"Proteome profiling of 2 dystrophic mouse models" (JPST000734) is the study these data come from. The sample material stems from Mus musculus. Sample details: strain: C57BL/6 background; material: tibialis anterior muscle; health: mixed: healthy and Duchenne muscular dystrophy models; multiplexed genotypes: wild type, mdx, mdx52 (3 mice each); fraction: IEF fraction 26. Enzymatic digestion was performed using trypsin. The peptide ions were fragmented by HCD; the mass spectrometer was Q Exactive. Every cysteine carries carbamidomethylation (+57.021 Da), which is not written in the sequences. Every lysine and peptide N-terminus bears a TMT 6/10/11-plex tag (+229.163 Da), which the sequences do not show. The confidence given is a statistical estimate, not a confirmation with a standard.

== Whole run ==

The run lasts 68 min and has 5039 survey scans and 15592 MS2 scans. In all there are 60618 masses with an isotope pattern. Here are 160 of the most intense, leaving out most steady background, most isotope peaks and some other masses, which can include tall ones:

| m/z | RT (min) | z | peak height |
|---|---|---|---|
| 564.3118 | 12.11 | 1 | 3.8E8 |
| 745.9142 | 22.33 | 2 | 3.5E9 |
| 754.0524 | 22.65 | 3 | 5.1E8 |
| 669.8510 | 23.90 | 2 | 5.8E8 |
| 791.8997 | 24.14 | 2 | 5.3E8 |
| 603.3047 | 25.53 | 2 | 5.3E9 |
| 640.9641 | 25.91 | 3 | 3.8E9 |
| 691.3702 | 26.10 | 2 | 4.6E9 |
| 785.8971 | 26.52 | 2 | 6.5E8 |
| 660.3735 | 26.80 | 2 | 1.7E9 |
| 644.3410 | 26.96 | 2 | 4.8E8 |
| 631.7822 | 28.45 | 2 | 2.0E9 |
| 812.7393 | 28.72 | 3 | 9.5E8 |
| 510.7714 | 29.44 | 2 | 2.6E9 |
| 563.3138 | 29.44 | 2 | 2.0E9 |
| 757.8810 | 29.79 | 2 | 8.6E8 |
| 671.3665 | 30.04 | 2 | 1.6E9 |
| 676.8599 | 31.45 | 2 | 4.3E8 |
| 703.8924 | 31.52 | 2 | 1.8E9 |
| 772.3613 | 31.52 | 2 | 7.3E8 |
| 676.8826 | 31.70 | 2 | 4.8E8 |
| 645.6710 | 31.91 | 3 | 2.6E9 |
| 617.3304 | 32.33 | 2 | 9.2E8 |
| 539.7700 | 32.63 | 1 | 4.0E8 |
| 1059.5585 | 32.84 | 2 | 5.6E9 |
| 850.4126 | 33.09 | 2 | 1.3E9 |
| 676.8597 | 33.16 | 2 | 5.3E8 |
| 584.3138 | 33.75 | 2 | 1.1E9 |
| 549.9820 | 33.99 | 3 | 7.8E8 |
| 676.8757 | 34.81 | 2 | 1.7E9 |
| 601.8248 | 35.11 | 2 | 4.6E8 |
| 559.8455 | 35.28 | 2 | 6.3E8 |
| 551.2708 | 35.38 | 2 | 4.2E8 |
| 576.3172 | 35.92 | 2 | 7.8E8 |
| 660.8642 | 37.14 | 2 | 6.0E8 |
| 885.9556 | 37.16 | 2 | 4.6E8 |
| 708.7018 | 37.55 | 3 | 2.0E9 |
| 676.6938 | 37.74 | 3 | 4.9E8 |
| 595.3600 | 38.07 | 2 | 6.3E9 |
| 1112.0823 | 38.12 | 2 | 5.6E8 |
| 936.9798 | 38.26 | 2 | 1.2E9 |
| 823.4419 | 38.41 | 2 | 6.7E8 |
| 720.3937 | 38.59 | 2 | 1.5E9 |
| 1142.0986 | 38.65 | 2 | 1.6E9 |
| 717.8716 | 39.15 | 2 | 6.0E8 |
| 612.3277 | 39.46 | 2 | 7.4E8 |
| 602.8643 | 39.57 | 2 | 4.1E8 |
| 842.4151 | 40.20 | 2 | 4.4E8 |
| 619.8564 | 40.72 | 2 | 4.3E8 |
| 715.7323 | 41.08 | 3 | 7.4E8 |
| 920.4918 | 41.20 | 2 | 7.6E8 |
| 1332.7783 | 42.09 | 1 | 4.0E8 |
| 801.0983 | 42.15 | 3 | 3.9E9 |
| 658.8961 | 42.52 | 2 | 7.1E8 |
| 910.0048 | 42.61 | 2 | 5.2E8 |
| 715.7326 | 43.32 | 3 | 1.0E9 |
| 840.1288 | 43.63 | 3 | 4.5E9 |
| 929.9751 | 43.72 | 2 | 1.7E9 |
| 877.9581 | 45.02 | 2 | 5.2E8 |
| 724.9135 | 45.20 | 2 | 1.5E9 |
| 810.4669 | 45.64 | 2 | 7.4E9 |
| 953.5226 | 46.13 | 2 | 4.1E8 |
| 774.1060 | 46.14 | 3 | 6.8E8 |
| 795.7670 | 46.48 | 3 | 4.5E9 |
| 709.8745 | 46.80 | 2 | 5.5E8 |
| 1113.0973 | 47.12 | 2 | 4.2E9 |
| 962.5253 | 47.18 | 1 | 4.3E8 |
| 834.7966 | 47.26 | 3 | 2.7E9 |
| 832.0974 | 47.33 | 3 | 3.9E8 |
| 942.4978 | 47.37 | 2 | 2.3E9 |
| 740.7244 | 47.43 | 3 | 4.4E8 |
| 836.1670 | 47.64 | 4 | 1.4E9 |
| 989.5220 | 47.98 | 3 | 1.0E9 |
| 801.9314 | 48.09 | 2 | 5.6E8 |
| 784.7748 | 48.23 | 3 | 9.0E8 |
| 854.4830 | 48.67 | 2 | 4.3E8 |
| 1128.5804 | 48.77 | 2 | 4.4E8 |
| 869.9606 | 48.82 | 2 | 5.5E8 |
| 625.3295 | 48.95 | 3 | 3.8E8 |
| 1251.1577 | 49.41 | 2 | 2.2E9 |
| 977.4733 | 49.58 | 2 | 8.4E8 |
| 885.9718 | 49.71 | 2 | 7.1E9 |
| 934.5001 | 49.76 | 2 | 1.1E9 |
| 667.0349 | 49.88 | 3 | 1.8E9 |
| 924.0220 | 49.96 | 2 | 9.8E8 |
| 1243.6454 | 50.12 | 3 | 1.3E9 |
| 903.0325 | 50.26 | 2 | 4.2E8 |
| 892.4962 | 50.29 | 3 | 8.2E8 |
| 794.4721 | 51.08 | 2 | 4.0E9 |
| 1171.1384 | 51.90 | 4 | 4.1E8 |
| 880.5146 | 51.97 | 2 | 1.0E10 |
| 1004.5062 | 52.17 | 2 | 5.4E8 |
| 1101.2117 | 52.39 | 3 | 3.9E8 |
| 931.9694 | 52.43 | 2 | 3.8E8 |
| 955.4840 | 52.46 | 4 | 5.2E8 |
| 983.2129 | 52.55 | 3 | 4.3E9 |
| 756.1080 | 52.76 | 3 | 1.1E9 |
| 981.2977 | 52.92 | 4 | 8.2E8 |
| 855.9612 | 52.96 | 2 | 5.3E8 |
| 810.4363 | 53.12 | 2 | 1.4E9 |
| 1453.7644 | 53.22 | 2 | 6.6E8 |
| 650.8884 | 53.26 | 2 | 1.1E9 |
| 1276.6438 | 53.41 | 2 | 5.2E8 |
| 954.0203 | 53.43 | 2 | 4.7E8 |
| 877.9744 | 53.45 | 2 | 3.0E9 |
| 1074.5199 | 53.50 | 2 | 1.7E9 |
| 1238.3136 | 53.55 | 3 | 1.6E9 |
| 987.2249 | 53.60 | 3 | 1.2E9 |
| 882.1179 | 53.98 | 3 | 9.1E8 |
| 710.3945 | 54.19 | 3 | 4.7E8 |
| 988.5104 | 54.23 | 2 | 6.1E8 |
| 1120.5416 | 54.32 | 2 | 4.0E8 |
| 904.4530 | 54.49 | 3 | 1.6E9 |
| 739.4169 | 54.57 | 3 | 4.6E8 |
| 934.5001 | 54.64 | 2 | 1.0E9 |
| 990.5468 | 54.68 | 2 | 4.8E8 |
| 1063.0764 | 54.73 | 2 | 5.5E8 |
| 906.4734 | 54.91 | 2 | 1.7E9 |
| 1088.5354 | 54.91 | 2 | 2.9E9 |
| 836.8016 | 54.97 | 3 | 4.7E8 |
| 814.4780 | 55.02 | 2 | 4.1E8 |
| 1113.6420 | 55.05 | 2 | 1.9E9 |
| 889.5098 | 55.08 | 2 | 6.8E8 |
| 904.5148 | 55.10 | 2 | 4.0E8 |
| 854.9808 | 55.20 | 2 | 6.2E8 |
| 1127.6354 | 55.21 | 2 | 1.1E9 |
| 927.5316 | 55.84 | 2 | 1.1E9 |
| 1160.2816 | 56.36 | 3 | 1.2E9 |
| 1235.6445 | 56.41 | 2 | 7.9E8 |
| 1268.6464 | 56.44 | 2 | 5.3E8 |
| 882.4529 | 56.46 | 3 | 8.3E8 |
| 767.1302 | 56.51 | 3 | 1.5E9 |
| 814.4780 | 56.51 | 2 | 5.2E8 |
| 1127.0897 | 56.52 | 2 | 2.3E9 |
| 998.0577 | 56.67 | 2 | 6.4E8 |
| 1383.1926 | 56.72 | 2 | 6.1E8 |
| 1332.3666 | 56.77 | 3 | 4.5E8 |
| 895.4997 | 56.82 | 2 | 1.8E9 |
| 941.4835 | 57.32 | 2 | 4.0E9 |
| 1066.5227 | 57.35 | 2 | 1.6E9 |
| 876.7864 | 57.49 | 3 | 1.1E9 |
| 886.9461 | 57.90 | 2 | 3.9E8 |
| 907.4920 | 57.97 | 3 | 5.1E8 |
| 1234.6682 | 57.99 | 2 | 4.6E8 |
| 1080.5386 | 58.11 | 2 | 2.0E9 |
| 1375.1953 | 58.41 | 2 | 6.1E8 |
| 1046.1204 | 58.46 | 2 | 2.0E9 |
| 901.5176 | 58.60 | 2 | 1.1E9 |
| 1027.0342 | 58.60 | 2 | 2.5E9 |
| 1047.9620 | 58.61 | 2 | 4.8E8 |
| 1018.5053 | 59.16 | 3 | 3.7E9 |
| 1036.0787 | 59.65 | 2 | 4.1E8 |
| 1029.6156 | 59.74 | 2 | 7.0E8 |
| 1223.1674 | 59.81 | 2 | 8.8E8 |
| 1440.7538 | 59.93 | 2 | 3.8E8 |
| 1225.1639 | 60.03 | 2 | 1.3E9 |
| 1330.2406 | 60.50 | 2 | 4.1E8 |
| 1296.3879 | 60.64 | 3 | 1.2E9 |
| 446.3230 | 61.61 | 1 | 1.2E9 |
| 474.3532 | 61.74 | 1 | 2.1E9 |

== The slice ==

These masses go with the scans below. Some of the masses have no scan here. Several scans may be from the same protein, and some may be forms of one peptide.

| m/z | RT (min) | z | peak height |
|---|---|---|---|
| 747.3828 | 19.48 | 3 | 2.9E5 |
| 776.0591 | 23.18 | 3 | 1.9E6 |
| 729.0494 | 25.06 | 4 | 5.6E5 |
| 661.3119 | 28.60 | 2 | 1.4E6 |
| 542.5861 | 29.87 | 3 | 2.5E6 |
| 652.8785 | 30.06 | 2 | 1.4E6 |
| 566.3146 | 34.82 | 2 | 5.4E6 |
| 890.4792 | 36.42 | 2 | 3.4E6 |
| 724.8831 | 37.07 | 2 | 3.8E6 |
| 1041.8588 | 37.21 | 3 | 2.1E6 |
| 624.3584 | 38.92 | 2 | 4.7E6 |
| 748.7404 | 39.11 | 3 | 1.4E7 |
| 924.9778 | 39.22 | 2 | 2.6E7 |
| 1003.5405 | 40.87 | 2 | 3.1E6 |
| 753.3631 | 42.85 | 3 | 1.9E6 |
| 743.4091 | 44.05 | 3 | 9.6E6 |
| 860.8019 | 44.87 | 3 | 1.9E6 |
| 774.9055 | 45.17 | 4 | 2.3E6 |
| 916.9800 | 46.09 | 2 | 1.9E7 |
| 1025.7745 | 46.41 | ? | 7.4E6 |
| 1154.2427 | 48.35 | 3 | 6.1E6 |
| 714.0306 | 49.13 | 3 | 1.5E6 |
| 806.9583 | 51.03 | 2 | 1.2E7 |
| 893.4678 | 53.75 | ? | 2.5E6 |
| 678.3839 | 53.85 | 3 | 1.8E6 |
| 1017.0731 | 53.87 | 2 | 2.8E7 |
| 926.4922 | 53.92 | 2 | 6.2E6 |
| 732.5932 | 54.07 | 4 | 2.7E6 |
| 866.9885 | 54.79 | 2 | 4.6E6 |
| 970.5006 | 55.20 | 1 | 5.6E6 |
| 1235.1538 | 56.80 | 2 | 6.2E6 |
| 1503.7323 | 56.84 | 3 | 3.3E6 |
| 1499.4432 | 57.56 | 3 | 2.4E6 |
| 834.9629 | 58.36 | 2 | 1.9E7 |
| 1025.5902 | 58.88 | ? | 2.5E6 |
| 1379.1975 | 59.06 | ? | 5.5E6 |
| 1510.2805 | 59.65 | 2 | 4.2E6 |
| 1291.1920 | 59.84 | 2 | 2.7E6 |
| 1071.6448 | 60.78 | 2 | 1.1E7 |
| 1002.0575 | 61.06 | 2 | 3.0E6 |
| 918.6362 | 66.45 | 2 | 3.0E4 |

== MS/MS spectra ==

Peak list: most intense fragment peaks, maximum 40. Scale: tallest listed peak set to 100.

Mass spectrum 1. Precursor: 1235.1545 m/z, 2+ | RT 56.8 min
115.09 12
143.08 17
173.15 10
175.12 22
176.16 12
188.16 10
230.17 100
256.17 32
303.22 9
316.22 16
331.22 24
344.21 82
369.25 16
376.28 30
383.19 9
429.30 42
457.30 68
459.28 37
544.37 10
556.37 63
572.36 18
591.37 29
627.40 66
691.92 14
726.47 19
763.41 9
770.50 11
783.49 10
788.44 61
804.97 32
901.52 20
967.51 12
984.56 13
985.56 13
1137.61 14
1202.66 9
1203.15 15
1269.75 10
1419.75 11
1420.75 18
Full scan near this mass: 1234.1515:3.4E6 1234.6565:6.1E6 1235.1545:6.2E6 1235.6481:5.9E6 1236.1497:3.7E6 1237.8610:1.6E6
Explained peaks:
175.12 y1
1419.75 y13
331.22 b1
459.28 b2
572.36 b3
788.44 b5
901.52 b6
984.56 b7-CH4SO
303.22 a1
544.37 a3
383.19 internal PGVE
230.17 whole tag
985.56 b7-CH4SO+i
1420.75 y13+i
Rank 1: TQLTDLM[+15.9949]PGVEYVVTVTAER with an M+2 precursor
How sure: fairly high
Alternatives: none in contention

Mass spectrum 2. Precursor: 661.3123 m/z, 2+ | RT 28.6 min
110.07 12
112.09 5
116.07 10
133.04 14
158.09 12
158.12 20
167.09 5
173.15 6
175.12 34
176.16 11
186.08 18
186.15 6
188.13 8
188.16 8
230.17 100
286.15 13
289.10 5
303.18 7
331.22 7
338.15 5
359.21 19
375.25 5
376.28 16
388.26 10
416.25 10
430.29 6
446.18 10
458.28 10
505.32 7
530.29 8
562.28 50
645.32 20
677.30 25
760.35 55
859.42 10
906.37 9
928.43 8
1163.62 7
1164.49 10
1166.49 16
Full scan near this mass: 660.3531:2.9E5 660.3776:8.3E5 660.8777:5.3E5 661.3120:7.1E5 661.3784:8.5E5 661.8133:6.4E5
Explained peaks:
175.12 y1
303.18 y2
562.28 y4
677.30 y5
906.37 y7
416.25 b1
530.29 b2
645.32 b3
760.35 b4
859.42 b5
158.09 y1-NH3
286.15 y2-NH3
446.18 y3-NH3
388.26 a1
289.10 internal CQ
112.09 immonium R-NH3
133.04 immonium C(cam)
230.17 whole tag
Rank 1: WNDDVCQR
How sure: high
Alternatives: none in contention

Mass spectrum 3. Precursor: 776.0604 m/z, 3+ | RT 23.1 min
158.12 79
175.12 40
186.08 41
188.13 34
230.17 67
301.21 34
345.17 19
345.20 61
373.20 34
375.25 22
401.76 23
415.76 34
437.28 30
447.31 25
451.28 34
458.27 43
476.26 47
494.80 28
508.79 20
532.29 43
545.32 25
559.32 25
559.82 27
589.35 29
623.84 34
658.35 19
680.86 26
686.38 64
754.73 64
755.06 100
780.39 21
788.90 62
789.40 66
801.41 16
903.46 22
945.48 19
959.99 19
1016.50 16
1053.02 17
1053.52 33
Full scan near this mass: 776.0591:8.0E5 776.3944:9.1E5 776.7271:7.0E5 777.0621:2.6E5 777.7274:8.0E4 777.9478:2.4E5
Explained peaks:
175.12 y1
345.20 b1
415.76 b3^2
451.28 b4^2
494.80 b5^2
559.32 b6^2
623.84 b7^2
680.86 b8^2
788.90 b10^2
458.27 y4-CH4SO
686.38 y6-CH4SO
801.41 y7-CH4SO
1016.50 y9-CH4SO
780.39 b10-NH3^2
754.73 p-CH4SO^3
230.17 whole tag
559.82 b6^2+i
755.06 p-CH4SO^3+i
789.40 b10^2+i
Rank 1: DKQASEENTDVETVM[+15.9949]R
How sure: high
Alternatives: none in contention

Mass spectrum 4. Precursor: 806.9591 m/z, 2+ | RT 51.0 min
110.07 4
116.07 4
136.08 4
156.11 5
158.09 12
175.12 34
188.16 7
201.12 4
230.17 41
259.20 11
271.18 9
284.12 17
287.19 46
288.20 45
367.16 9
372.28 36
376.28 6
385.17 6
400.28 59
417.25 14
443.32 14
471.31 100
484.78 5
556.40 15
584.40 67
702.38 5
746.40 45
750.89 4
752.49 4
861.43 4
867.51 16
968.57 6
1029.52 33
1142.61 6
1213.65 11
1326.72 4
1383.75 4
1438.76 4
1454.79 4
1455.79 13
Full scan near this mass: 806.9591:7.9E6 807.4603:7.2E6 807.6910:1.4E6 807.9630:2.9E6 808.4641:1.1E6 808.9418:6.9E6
Explained peaks:
175.12 y1
288.20 y2
417.25 y3
746.40 y6
861.43 y7
1029.52 y9
1142.61 y10
1213.65 y11
1326.72 y12
287.19 b1
400.28 b2
471.31 b3
584.40 b4
752.49 b6
867.51 b7
968.57 b8
158.09 y1-NH3
271.18 y2-NH3
259.20 a1
372.28 a2
443.32 a3
556.40 a4
201.12 internal TV
284.12 internal PAD
385.17 internal PADT
230.17 whole tag
Rank 1: GIALPADTVEELR
How sure: high
Alternatives: none in contention

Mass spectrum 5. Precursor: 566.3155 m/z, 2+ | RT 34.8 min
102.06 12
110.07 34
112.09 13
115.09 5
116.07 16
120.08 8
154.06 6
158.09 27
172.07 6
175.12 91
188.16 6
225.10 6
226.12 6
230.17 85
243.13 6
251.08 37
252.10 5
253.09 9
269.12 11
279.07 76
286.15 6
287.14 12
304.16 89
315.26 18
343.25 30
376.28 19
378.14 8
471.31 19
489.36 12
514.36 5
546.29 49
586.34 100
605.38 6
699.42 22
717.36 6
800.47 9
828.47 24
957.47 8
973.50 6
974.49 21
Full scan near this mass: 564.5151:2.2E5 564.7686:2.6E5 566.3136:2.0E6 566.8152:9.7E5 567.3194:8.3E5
Explained peaks:
175.12 y1
304.16 y2
546.29 y4
343.25 b1
471.31 b2
586.34 b3
699.42 b4
828.47 b5
158.09 y1-NH3
286.15 y2-H2O
287.14 y2-NH3
315.26 a1
800.47 a5
243.13 internal LE
102.06 immonium E
112.09 immonium R-NH3
230.17 whole tag
Rank 1: LQDLEER
How sure: high
Alternatives: none in contention

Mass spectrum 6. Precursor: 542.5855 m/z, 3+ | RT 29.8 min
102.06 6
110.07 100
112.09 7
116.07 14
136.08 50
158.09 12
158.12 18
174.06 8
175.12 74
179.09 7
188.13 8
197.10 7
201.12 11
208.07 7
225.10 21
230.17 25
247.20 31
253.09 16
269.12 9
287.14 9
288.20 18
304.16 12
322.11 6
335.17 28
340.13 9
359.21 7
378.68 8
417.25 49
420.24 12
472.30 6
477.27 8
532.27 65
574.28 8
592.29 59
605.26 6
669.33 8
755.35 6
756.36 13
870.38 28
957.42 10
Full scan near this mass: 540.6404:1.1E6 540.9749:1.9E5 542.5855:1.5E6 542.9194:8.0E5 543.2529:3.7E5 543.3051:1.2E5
Explained peaks:
175.12 y1
304.16 y2
417.25 y3
532.27 y4
669.33 y5
335.17 y5^2
756.36 y6
378.68 y6^2
420.24 b1
477.27 b2
592.29 b3
755.35 b4
870.38 b5
957.42 b6
605.26 b8^2
158.09 y1-NH3
287.14 y2-NH3
574.28 b3-H2O
197.10 internal SH-CO
225.10 internal SH
253.09 internal HD
322.11 internal DSH-H2O
340.13 internal DSH
102.06 immonium E
110.07 immonium H
112.09 immonium R-NH3
136.08 immonium Y
230.17 whole tag
Rank 1: W[+3.9949]GDYDSHDIER
How sure: fairly high
Alternatives: none in contention

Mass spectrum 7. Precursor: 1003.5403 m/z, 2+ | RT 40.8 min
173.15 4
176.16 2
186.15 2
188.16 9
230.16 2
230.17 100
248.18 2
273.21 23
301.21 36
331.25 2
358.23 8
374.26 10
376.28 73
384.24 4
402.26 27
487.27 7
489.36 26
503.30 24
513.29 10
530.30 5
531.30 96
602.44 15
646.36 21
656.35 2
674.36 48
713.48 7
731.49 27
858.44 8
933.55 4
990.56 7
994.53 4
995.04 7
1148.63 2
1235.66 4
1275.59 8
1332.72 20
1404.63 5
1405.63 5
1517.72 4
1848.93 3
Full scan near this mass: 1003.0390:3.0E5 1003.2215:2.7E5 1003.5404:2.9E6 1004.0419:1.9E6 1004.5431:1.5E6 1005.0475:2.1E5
Explained peaks:
376.28 y1
489.36 y2
602.44 y3
731.49 y4
933.55 y6
990.56 y7
1148.63 y9
1235.66 y10
1332.72 y11
301.21 b1
402.26 b2
531.30 b3
674.36 b4
858.44 b6
1275.59 b11
1404.63 b12
1517.72 b13
713.48 y4-H2O
487.27 y7-NH3^2
384.24 b2-H2O
513.29 b3-H2O
656.35 b4-H2O
273.21 a1
374.26 a2
503.30 a3
646.36 a4
994.53 p-H2O^2
230.17 whole tag
995.04 p-H2O^2+i
1405.63 b12+i
Rank 1: ATEE[+14.0157]PSGTGSDELIK
How sure: fairly high
Alternatives: none in contention

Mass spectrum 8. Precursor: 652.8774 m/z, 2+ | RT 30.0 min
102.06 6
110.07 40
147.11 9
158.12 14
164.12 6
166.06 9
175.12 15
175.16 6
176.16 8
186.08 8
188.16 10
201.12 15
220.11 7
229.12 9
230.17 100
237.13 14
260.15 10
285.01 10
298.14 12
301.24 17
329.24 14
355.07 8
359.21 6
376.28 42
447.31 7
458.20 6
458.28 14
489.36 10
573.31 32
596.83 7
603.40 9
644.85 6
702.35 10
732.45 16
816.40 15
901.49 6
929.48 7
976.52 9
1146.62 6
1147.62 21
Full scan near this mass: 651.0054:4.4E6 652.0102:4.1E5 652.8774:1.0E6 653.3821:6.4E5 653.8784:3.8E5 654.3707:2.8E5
Explained peaks:
376.28 y1
489.36 y2
603.40 y3
359.21 b1
458.28 b2
702.35 b4
816.40 b5
929.48 b6
901.49 a6
102.06 immonium E
230.17 whole tag
Rank 1: EVEDNLK
How sure: low
Alternatives: EVDENLK, very low
These differ by one swap of neighbours.

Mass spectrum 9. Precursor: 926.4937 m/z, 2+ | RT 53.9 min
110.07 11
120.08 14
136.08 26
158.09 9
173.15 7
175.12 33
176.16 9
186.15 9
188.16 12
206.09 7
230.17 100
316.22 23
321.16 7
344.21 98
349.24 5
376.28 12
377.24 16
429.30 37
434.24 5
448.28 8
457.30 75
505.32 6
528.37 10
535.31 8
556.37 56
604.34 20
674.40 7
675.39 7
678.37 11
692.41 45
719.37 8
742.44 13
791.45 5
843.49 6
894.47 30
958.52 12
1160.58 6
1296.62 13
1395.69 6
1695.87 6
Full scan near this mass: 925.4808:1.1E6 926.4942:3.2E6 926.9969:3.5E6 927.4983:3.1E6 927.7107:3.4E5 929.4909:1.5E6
Explained peaks:
175.12 y1
692.41 y5
894.47 y7
1296.62 y10
1395.69 y11
344.21 b1
457.30 b2
556.37 b3
742.44 b4
843.49 b5
958.52 b6
1160.58 b8
158.09 y1-NH3
321.16 y2-NH3
434.24 y3-NH3
675.39 y5-NH3
316.22 a1
429.30 a2
528.37 a3
136.08 immonium Y
230.17 whole tag
Rank 1: NLVWTDSDQLLYR
How sure: high
Alternatives: none in contention

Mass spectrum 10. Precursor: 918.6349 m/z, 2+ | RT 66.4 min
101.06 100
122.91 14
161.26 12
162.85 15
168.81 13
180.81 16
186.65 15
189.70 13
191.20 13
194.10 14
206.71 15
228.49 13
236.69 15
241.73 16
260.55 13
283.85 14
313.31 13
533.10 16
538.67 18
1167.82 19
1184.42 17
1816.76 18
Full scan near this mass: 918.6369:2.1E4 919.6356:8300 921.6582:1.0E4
Explained peaks: no assignments
Rank 1: no confident match

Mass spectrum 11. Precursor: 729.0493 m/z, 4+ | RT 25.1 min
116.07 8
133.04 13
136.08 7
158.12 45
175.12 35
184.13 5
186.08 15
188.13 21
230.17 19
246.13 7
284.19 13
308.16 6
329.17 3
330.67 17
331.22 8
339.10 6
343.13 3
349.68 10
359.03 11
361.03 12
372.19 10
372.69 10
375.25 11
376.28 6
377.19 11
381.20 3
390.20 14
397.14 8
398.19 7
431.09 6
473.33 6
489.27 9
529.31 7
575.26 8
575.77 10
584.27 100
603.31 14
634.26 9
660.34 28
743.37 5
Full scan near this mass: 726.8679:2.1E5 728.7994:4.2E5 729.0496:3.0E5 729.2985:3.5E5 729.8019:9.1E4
Explained peaks:
175.12 y1
331.22 y2
390.20 b1
489.27 b2
603.31 b3
660.34 b4
372.69 y5-H2O^2
743.37 b5-CH4SO
133.04 immonium C(cam)
136.08 immonium Y
230.17 whole tag
Rank 1: CVNGM[+15.9949]CICDDDYTGEDCRDRR with an M+1 precursor
How sure: fairly high
Alternatives: none in contention

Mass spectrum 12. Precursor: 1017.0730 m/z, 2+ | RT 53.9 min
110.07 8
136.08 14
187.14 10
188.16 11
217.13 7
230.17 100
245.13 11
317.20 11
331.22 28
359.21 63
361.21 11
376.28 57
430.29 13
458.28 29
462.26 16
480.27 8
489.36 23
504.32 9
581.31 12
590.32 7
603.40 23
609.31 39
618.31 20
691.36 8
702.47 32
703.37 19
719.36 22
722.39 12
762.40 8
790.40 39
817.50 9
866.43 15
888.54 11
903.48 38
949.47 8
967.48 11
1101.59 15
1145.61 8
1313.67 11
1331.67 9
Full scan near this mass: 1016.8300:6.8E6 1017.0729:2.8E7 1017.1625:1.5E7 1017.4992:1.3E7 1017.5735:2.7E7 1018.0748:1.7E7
Explained peaks:
376.28 y1
489.36 y2
603.40 y3
702.47 y4
817.50 y5
888.54 y6
359.21 b1
458.28 b2
618.31 b3
719.36 b4
790.40 b5
903.48 b6
1145.61 b8
1331.67 b10
1313.67 b10-H2O
331.22 a1
430.29 a2
590.32 a3
691.36 a4
762.40 a5
230.17 whole tag
Rank 1: EVCTALLEADVNIK
How sure: high
Alternatives: none in contention

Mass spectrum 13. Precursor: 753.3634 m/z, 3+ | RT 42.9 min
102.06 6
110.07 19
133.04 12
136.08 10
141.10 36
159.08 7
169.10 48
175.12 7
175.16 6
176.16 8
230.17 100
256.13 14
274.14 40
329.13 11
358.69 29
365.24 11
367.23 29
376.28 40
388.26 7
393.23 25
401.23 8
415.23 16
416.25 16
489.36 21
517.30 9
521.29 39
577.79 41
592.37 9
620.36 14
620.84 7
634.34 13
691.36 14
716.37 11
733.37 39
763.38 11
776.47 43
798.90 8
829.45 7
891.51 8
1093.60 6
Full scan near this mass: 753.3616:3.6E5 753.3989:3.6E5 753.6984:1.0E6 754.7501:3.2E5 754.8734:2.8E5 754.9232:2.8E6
Explained peaks:
274.14 y3
367.23 b1
716.37 b4
358.69 b4^2
829.45 b5
415.23 b5^2
577.79 b8^2
634.34 b9^2
691.36 b10^2
763.38 b12^2
798.90 b13^2
159.08 y2-H2O
256.13 y3-H2O
329.13 internal CPA
102.06 immonium E
110.07 immonium H
133.04 immonium C(cam)
230.17 whole tag
Rank 1: HPHDIIDD[-18.0106]INSGAVECPAS
How sure: low
Alternatives: HPHDIID[-18.0106]DINSGAVECPAS, low
The peaks do not settle the modification site.

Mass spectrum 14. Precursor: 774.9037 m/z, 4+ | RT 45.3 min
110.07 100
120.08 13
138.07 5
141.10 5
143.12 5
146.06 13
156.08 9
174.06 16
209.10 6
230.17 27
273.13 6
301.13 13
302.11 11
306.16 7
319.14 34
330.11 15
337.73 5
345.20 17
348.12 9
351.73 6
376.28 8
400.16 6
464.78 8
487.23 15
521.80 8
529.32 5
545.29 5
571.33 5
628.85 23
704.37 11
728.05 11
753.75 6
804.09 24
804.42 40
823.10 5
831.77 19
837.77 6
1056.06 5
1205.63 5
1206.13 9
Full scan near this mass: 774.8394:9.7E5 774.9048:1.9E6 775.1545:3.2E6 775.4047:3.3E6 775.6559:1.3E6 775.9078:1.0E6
Explained peaks:
319.14 y2
487.23 y4
345.20 b1
351.73 b2^2
464.78 b4^2
521.80 b5^2
571.33 b6^2
628.85 b7^2
1056.06 b14^2
704.37 b14^3
728.05 b15^3
1205.63 b17^2
804.09 b17^3
837.77 b18^3
301.13 y2-H2O
209.10 internal AH
306.16 internal PAH
110.07 immonium H
230.17 whole tag
804.42 b17^3+i
1206.13 b17^2+i
Rank 1: DKPENVDITREPEEALDTVPAHY
How sure: high
Alternatives: none in contention

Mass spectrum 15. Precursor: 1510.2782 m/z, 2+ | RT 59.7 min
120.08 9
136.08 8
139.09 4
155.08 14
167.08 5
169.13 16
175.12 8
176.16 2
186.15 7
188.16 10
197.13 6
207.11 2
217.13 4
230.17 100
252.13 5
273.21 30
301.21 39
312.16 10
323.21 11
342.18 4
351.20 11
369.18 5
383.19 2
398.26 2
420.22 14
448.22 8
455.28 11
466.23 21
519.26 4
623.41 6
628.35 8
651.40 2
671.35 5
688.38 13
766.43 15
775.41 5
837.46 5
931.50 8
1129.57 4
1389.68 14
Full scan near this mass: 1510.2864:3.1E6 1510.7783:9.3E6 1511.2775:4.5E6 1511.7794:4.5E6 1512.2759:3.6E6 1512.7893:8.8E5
Explained peaks:
175.12 y1
688.38 y6
775.41 y7
931.50 y9
1389.68 y13
301.21 b1
398.26 b2
455.28 b3
651.40 b5
766.43 b6
837.46 b7
1129.57 b9
671.35 y6-NH3
273.21 a1
623.41 a5
252.13 internal PGP
312.16 internal PVD
342.18 internal PPF
351.20 internal PGPV
369.18 internal GPVD
383.19 internal PVDA
466.23 internal PGPVD
120.08 immonium F
136.08 immonium Y
230.17 whole tag
Rank 1: APGPVDAYEIQFIPMTEGVSPPFTAR
How sure: fairly high
Alternatives: none in contention

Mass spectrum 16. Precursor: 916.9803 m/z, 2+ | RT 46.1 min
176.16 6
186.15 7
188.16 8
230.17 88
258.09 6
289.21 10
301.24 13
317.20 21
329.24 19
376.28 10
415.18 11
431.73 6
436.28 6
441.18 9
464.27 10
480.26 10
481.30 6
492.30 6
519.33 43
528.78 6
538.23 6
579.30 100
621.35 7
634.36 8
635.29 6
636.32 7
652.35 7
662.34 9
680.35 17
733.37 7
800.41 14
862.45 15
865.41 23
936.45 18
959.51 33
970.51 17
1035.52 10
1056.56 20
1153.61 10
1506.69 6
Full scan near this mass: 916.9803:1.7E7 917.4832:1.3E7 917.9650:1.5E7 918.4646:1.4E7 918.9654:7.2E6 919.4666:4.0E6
Explained peaks:
376.28 y1
519.33 y2
634.36 y3
862.45 y5
959.51 y6
480.26 y6^2
1056.56 y7
528.78 y7^2
1153.61 y8
317.20 b1
464.27 b2
579.30 b3
680.35 b4
662.34 b4-H2O
289.21 a1
436.28 a2
652.35 a4
441.18 internal PPMD
538.23 internal PPPMD
635.29 internal PPPPMD
230.17 whole tag
Rank 1: SFDTPPPPMDE[+14.0157]K
How sure: fairly high
Alternatives: none in contention

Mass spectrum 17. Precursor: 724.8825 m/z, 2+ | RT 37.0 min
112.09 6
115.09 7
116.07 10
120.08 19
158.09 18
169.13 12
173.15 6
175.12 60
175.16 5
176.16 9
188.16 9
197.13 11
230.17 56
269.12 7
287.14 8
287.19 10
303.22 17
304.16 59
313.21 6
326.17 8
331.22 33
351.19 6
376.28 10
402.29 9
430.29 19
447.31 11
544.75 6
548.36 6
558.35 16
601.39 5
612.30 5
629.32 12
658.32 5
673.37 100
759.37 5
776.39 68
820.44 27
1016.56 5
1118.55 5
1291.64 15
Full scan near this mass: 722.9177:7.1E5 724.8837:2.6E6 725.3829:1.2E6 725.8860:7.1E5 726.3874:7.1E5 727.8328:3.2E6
Explained peaks:
175.12 y1
304.16 y2
629.32 y5
776.39 y6
1118.55 y9
331.22 b1
430.29 b2
558.35 b3
673.37 b4
820.44 b5
1016.56 b7
158.09 y1-NH3
287.14 y2-NH3
612.30 y5-NH3
759.37 y6-NH3
303.22 a1
402.29 a2
169.13 internal PV-CO
197.13 internal PV
326.17 internal PVE
112.09 immonium R-NH3
120.08 immonium F
230.17 whole tag
Rank 1: TVQDFPVEER
How sure: high
Alternatives: none in contention

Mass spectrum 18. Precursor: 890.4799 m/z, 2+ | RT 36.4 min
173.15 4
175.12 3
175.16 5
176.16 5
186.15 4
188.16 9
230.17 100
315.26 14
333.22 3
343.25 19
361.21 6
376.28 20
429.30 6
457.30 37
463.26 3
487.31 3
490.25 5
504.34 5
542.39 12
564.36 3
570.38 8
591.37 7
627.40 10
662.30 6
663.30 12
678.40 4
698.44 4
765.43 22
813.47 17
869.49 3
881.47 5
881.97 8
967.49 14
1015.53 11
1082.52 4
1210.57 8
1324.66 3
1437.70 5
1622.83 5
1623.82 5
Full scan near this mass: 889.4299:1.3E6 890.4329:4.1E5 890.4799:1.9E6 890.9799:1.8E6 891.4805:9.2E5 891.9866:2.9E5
Explained peaks:
376.28 y1
504.34 y2
591.37 y3
678.40 y4
765.43 y5
967.49 y7
1082.52 y8
1210.57 y10
1437.70 y12
343.25 b1
457.30 b2
570.38 b3
627.40 b4
698.44 b5
813.47 b6
1015.53 b8
487.31 y2-NH3
315.26 a1
429.30 a2
542.39 a3
881.47 p-H2O^2
881.97 p-NH3^2
230.17 whole tag
Rank 1: LNLGADSDSSSQK
How sure: high
Alternatives: none in contention

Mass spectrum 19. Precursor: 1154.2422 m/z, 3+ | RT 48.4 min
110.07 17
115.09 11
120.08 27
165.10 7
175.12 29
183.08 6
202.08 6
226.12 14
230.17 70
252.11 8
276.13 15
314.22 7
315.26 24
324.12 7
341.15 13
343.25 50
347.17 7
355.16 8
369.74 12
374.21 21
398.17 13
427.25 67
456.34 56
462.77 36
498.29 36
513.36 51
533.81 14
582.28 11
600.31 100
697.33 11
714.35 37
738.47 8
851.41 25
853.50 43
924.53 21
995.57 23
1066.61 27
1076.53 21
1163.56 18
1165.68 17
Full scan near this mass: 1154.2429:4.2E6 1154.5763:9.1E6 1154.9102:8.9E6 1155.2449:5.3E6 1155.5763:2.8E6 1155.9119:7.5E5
Explained peaks:
175.12 y1
374.21 y3
600.31 y5
714.35 y6
851.41 y7
1076.53 y9
1163.56 y10
582.28 y10^2
343.25 b1
456.34 b2
513.36 b3
738.47 b5
853.50 b6
924.53 b7
995.57 b8
1066.61 b9
1165.68 b10
697.33 y6-NH3
315.26 a1
202.08 internal NS
226.12 internal PQ
252.11 internal HN
276.13 internal FQ
341.15 internal PQN[+0.9840]
347.17 internal FQA
355.16 internal PEQ
398.17 internal GPQN[+0.9840]
110.07 immonium H
120.08 immonium F
230.17 whole tag
Rank 1: LLGPQN[+0.9840]AAAVFQAQNSDVQDSPQHNPEQAR
How sure: high
Alternatives: none in contention

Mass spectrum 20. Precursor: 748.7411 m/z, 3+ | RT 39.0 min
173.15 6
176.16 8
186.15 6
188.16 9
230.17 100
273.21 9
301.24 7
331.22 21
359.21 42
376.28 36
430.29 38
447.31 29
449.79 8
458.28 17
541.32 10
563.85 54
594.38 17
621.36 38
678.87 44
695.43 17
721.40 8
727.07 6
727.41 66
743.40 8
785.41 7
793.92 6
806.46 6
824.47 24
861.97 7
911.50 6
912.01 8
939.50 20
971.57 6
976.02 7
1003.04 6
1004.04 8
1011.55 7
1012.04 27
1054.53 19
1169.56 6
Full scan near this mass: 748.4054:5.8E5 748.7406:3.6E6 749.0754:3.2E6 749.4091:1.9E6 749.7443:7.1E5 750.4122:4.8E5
Explained peaks:
376.28 y1
447.31 y2
594.38 y3
695.43 y4
824.47 y5
939.50 y6
1054.53 y7
1169.56 y8
359.21 b1
458.28 b2
806.46 y5-H2O
541.32 b3-CH4SO
331.22 a1
430.29 a2
727.41 p-CH4SO^3
230.17 whole tag
Rank 1: EVM[+15.9949]KLDDDETFAK
How sure: high
Alternatives: none in contention

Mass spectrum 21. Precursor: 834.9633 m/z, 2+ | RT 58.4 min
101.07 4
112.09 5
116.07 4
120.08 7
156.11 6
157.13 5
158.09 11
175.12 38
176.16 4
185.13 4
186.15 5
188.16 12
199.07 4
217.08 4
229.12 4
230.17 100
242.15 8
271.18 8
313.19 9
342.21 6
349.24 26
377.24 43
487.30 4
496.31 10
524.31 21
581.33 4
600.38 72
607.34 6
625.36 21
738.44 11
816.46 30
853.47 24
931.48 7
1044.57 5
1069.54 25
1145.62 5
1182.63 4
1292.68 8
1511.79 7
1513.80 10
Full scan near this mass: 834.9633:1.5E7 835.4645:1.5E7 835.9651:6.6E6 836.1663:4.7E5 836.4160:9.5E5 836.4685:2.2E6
Explained peaks:
175.12 y1
487.30 y4
600.38 y5
816.46 y7
931.48 y8
1044.57 y9
1145.62 y10
1292.68 y11
377.24 b1
524.31 b2
625.36 b3
738.44 b4
853.47 b5
1069.54 b7
1182.63 b8
158.09 y1-NH3
271.18 y2-NH3
342.21 y3-NH3
607.34 b3-H2O
349.24 a1
496.31 a2
157.13 internal AL-CO
185.13 internal AL
199.07 internal DT-H2O
217.08 internal DT
229.12 internal LD
242.15 internal LQ
313.19 internal LQA
101.07 immonium Q
112.09 immonium R-NH3
120.08 immonium F
230.17 whole tag
Rank 1: FFTLDTDLQALR
How sure: high
Alternatives: none in contention

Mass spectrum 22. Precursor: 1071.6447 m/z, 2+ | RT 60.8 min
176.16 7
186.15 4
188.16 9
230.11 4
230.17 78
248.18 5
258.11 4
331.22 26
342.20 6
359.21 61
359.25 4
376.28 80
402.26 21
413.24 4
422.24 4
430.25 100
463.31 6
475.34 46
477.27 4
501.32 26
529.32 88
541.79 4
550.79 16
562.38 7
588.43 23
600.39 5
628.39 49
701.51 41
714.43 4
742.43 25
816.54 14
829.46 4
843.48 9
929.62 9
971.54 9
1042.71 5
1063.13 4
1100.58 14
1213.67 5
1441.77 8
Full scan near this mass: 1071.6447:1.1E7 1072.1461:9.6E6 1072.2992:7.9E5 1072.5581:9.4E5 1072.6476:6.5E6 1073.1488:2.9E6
Explained peaks:
376.28 y1
475.34 y2
588.43 y3
701.51 y4
816.54 y5
929.62 y6
1042.71 y7
359.21 b1
430.25 b2
529.32 b3
628.39 b4
742.43 b5
843.48 b6
971.54 b7
1100.58 b8
1213.67 b9
1441.77 b11
359.25 y1-NH3
331.22 a1
402.26 a2
501.32 a3
600.39 a4
714.43 a5
1063.13 p-NH3^2
230.11 internal TQ
258.11 internal QE
342.20 internal LLD
230.17 whole tag
Rank 1: EAVVNTQELLDLLVK
How sure: high
Alternatives: none in contention

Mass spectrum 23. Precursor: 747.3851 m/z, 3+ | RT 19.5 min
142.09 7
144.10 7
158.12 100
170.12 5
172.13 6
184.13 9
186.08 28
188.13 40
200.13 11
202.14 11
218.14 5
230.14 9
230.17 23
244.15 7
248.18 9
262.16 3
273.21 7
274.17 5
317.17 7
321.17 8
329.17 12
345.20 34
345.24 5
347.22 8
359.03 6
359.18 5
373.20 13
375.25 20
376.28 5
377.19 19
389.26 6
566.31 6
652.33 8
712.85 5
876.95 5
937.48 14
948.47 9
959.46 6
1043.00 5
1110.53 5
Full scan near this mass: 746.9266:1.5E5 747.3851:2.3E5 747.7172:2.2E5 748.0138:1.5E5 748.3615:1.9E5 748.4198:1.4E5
Explained peaks:
937.48 y10
948.47 y18^2
345.20 b1
566.31 b7^2
652.33 b9^2
230.17 whole tag
Rank 1: DGSP[+15.9949]GKDGDTGPAGPQGPR
How sure: very low
Alternatives: none in contention

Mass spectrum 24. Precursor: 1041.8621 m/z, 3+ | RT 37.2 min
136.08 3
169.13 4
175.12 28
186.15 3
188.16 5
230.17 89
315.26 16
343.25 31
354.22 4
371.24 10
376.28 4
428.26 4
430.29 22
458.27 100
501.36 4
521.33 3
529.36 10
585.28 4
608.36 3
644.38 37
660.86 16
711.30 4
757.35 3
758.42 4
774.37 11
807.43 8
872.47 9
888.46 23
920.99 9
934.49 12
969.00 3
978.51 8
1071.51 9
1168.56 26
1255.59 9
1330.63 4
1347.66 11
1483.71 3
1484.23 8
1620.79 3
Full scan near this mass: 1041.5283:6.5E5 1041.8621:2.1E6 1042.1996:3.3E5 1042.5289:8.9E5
Explained peaks:
175.12 y1
371.24 y3
458.27 y4
774.37 y7
1071.51 y10
1168.56 y11
1255.59 y12
888.46 y14^2
343.25 b1
430.29 b2
529.36 b3
644.38 b4
758.42 b5
872.47 b6
1347.66 b11
934.49 b13^2
354.22 y3-NH3
757.35 y7-NH3
1330.63 b11-NH3
969.00 b14-H2O^2
315.26 a1
501.36 a3
521.33 internal YK
608.36 internal YKS
136.08 immonium Y
230.17 whole tag
Rank 1: LSVDNNTSATDYKSPPAENSDSPVR with an M+1 precursor
How sure: high
Alternatives: none in contention

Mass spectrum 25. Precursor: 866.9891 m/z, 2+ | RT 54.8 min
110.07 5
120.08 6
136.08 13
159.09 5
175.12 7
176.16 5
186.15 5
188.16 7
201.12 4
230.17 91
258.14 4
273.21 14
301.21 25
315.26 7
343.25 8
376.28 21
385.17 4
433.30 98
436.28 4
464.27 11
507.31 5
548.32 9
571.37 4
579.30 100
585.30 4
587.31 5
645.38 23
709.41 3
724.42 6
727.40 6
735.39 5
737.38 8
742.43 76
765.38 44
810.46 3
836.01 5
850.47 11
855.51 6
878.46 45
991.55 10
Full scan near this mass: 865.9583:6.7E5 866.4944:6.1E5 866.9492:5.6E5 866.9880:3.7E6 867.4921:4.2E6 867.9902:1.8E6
Explained peaks:
376.28 y1
433.30 y2
548.32 y3
645.38 y4
742.43 y5
855.51 y6
301.21 b1
464.27 b2
579.30 b3
765.38 b4
878.46 b5
991.55 b6
724.42 y5-H2O
273.21 a1
436.28 a2
737.38 a4
850.47 a5
136.08 immonium Y
159.09 immonium W
230.17 whole tag
Rank 1: AYDWLIPPDGK
How sure: high
Alternatives: none in contention

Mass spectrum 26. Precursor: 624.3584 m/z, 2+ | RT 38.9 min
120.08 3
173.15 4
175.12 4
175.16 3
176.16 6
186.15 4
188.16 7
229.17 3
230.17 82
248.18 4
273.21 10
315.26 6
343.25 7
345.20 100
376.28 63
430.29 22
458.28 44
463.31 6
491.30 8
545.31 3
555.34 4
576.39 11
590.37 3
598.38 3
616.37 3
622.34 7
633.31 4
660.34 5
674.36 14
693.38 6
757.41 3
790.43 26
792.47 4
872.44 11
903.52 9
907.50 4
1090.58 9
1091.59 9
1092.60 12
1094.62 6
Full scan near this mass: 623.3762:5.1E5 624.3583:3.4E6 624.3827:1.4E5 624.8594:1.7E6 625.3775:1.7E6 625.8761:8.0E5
Explained peaks:
376.28 y1
491.30 y2
622.34 y3
693.38 y4
790.43 y5
903.52 y6
345.20 b1
458.28 b2
555.34 b3
757.41 b5
872.44 b6
430.29 a2
230.17 whole tag
Rank 1: DLPAMDK
How sure: high
Alternatives: none in contention

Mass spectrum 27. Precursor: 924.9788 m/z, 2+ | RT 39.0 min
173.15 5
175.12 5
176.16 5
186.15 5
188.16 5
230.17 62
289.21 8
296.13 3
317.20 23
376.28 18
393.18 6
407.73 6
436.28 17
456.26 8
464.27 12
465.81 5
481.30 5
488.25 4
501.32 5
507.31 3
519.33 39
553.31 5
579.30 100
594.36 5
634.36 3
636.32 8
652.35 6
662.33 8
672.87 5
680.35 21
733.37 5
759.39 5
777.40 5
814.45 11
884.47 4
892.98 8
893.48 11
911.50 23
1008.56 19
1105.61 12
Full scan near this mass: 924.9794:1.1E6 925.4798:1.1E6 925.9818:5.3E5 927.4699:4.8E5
Relative to scan 16, the neutral mass is about 16.00 Da heavier. Recurring here: scan 16's b1, b2, b3, b4, y1, y2 and y3. Shifted by that mass, divided by the ion's charge: scan 16's y6^2 to 488.25.
Explained peaks:
376.28 y1
519.33 y2
634.36 y3
488.25 y6^2
317.20 b1
464.27 b2
579.30 b3
680.35 b4
777.40 b5
501.32 y2-H2O
814.45 y5-CH4SO
911.50 y6-CH4SO
456.26 y6-CH4SO^2
1008.56 y7-CH4SO
1105.61 y8-CH4SO
662.33 b4-H2O
759.39 b5-H2O
289.21 a1
436.28 a2
652.35 a4
892.98 p-CH4SO^2
230.17 whole tag
893.48 p-CH4SO^2+i
Rank 1: SFDTPPPPM[+15.9949]DE[+14.0157]K
How sure: medium
Alternatives: SFDTPPP[+15.9949]PMDE[+14.0157]K, very low; SFDTPPPP[+15.9949]MDE[+14.0157]K, very low
The peaks do not settle the modification site.

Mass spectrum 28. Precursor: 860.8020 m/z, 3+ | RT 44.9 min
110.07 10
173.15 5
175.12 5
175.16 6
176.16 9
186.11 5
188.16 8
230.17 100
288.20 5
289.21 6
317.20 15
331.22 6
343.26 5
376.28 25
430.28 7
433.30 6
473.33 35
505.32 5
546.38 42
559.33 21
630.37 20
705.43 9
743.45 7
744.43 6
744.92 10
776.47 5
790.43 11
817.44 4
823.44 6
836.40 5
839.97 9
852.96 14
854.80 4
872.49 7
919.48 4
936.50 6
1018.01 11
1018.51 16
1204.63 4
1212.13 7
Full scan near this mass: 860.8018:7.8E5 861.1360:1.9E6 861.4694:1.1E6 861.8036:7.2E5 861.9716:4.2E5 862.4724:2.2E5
Explained peaks:
546.38 y3
790.43 y10^2
317.20 b1
430.28 b2
559.33 b3
630.37 b4
743.45 b5
872.49 b6
744.43 b9^2
1018.01 b14^2
289.21 a1
854.80 p-H2O^3
230.17 whole tag
744.92 b9^2+i
1018.51 b14^2+i
Rank 1: SLEAIEEKESSEEN[+0.9840]GKL
How sure: high
Alternatives: none in contention

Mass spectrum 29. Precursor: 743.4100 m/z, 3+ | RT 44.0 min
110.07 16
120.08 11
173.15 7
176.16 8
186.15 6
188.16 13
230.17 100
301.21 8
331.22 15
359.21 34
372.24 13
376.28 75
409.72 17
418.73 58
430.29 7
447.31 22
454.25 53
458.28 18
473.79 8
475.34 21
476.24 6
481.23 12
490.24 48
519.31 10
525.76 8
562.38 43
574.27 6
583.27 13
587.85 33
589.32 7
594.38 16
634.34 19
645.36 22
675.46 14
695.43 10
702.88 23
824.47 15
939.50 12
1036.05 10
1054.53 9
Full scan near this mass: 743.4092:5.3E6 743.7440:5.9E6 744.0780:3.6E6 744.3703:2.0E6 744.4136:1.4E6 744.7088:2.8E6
Relative to scan 20, the neutral mass is about 15.99 Da lighter. Recurring here: scan 20's b2, y1, y2, y3, y4, y5, y6 and y7.
Explained peaks:
376.28 y1
447.31 y2
594.38 y3
695.43 y4
824.47 y5
939.50 y6
1054.53 y7
359.21 b1
458.28 b2
589.32 b3
473.79 b4^2
587.85 b6^2
645.36 b7^2
702.88 b8^2
331.22 a1
430.29 a2
120.08 immonium F
230.17 whole tag
Rank 1: EVMKLDDDETFAK
How sure: high
Alternatives: none in contention

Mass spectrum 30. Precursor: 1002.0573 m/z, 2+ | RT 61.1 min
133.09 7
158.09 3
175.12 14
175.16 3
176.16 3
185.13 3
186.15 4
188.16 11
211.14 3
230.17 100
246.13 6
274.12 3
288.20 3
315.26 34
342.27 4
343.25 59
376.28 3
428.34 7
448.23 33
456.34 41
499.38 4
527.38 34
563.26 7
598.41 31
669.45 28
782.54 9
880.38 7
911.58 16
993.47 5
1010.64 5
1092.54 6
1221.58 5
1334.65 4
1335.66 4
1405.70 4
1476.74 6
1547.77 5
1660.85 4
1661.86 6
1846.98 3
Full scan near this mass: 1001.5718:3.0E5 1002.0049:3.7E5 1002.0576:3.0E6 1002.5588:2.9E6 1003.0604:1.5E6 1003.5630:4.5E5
Explained peaks:
175.12 y1
288.20 y2
448.23 y3
563.26 y4
880.38 y7
993.47 y8
1092.54 y9
1221.58 y10
1334.65 y11
1405.70 y12
1476.74 y13
1547.77 y14
1660.85 y15
343.25 b1
456.34 b2
527.38 b3
598.41 b4
669.45 b5
782.54 b6
911.58 b7
1010.64 b8
158.09 y1-NH3
315.26 a1
428.34 a2
499.38 a3
185.13 internal LA
246.13 internal CI-CO
274.12 internal CI
230.17 whole tag
1335.66 y11+i
1661.86 y15+i
Rank 1: ILAAAIEVLSTEDCIR
How sure: high
Alternatives: none in contention

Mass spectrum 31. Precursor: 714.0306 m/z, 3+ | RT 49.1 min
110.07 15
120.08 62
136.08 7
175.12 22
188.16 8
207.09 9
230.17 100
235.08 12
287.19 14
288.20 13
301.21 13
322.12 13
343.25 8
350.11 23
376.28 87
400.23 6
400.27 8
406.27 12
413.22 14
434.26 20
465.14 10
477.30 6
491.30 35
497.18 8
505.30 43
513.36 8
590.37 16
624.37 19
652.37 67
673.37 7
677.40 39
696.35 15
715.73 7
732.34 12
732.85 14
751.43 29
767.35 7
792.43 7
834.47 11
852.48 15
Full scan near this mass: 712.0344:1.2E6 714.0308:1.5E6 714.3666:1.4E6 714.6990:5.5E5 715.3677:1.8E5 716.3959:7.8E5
Explained peaks:
376.28 y1
491.30 y2
590.37 y3
677.40 y4
792.43 y5
287.19 b1
434.26 b2
505.30 b3
652.37 b4
751.43 b5
852.48 b6
732.34 b11^2
834.47 b6-H2O
406.27 a2
477.30 a3
624.37 a4
207.09 internal D[-18.0106]H-CO
235.08 internal D[-18.0106]H
350.11 internal DD[-18.0106]H
465.14 internal DD[-18.0106]HD
497.18 internal FDD[-18.0106]H
110.07 immonium H
120.08 immonium F
230.17 whole tag
732.85 b11^2+i
Rank 1: GFAFVTFDD[-18.0106]HDSVDK
How sure: low
Alternatives: GFAFVTFD[-18.0106]DHDSVDK, low
The peaks do not settle the modification site.

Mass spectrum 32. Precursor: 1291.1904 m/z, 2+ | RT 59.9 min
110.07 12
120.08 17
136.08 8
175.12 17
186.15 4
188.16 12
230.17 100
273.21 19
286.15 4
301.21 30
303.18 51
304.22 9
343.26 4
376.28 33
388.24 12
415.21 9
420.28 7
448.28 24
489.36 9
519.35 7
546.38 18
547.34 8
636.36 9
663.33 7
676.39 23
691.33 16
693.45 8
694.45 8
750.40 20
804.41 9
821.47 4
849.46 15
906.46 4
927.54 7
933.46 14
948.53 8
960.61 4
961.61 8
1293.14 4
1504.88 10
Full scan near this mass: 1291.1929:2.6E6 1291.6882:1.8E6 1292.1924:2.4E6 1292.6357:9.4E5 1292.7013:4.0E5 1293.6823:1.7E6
Explained peaks:
376.28 y1
489.36 y2
546.38 y3
693.45 y4
960.61 y7
691.33 b4
804.41 b5
933.46 b6
663.33 a4
120.08 immonium F
230.17 whole tag
Rank 1: GW[+31.9898]GELEFGAGDLQGPLFGLK
How sure: very low
Alternatives: none in contention

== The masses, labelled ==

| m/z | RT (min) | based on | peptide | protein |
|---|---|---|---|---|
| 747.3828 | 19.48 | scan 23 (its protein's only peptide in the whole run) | DGSP[+15.9949]GKDGDTGPAGPQGPR (only a guess) | Col22a1, if the peptide is right (rests on one peptide) |
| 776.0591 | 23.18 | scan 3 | DKQASEENTDVETVM[+15.9949]R | Svil |
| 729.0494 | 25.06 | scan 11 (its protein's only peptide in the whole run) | CVNGM[+15.9949]CICDDDYTGEDCRDRR with an M+1 precursor | Tnc (rests on one peptide) |
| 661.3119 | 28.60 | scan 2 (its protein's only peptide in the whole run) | WNDDVCQR | Clec10a (rests on one peptide) |
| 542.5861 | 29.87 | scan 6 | W[+3.9949]GDYDSHDIER | Prpf8 |
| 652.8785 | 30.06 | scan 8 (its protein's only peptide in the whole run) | EVEDNLK (only a guess) | Nuf2, if the peptide is right (rests on one peptide) |
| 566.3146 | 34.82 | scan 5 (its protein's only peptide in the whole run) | LQDLEER | Dhx16 (rests on one peptide) |
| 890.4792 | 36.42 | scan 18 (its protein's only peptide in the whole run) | LNLGADSDSSSQK | Pkn1 (rests on one peptide) |
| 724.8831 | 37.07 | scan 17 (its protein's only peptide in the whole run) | TVQDFPVEER | Ankrd9 (rests on one peptide) |
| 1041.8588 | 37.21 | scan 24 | LSVDNNTSATDYKSPPAENSDSPVR with an M+1 precursor | Svil |
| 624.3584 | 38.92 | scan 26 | DLPAMDK | Dysf |
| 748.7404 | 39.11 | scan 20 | EVM[+15.9949]KLDDDETFAK | Svil |
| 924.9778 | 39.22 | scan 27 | SFDTPPPPM[+15.9949]DE[+14.0157]K (site uncertain) | Pgam2 |
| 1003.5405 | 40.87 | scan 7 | ATEE[+14.0157]PSGTGSDELIK | Cavin1 |
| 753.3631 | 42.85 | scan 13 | HPHDIIDD[-18.0106]INSGAVECPAS (site uncertain) | Rpl12 |
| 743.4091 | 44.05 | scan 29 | EVMKLDDDETFAK | Svil |
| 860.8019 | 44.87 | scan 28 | SLEAIEEKESSEEN[+0.9840]GKL | Plcl1 |
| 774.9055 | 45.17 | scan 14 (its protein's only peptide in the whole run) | DKPENVDITREPEEALDTVPAHY | Pfkfb1 (rests on one peptide) |
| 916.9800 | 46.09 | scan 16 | SFDTPPPPMDE[+14.0157]K | Pgam2 |
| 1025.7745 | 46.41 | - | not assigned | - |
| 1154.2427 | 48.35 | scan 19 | LLGPQN[+0.9840]AAAVFQAQNSDVQDSPQHNPEQAR | Myot |
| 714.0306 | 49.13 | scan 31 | GFAFVTFDD[-18.0106]HDSVDK (site uncertain) | Hnrnpa1 |
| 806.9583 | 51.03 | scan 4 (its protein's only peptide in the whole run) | GIALPADTVEELR | Ada (rests on one peptide) |
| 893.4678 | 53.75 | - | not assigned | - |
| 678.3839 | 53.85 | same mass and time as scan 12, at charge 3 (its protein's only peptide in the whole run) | EVCTALLEADVNIK | Srp54 (rests on one peptide) |
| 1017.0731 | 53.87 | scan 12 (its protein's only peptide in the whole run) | EVCTALLEADVNIK | Srp54 (rests on one peptide) |
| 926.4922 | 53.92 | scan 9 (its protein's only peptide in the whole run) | NLVWTDSDQLLYR | Mrpl37 (rests on one peptide) |
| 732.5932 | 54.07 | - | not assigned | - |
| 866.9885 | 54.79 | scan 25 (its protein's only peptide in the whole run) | AYDWLIPPDGK | Slc25a19 (rests on one peptide) |
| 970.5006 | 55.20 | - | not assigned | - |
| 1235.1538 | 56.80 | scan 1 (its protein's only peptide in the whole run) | TQLTDLM[+15.9949]PGVEYVVTVTAER with an M+2 precursor | Tnxb (rests on one peptide) |
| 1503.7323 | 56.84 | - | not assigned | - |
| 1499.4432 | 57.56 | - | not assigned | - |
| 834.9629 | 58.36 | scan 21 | FFTLDTDLQALR | Plcl1 |
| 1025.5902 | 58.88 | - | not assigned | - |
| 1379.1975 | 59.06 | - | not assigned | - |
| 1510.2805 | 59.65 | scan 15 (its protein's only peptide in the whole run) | APGPVDAYEIQFIPMTEGVSPPFTAR | Tnxb (rests on one peptide) |
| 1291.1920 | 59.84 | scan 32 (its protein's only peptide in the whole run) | GW[+31.9898]GELEFGAGDLQGPLFGLK (only a guess) | Dnajc11, if the peptide is right (rests on one peptide) |
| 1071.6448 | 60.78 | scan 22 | EAVVNTQELLDLLVK | Prpf8 |
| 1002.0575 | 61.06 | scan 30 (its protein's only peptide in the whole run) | ILAAAIEVLSTEDCIR | Pars2 (rests on one peptide) |
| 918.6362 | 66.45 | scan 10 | not assigned | - |

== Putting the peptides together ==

- Scans 1 and 15: 2 peptides of Tenascin XB (Tnxb, A0A5F8MPH8). These scans cover residues 759-784 and 880-899 of its 4356 residues.
- Scans 3, 20, 24 and 29: 3 peptides of Supervillin (Svil, Q8K4L3). These scans cover residues 856-880, 993-1008 and 1254-1266 of its 2170 residues.
- Scans 6 and 22: 2 peptides of Pre-mRNA-processing-splicing factor 8 (Prpf8, Q99PV0). These scans cover residues 1276-1290 and 1668-1678 of its 2335 residues.
- Scans 21 and 28: 2 peptides of Inactive phospholipase C-like protein 1 (Plcl1, Q3USB7). These scans cover residues 135-146 and 1080-1096 of its 1096 residues.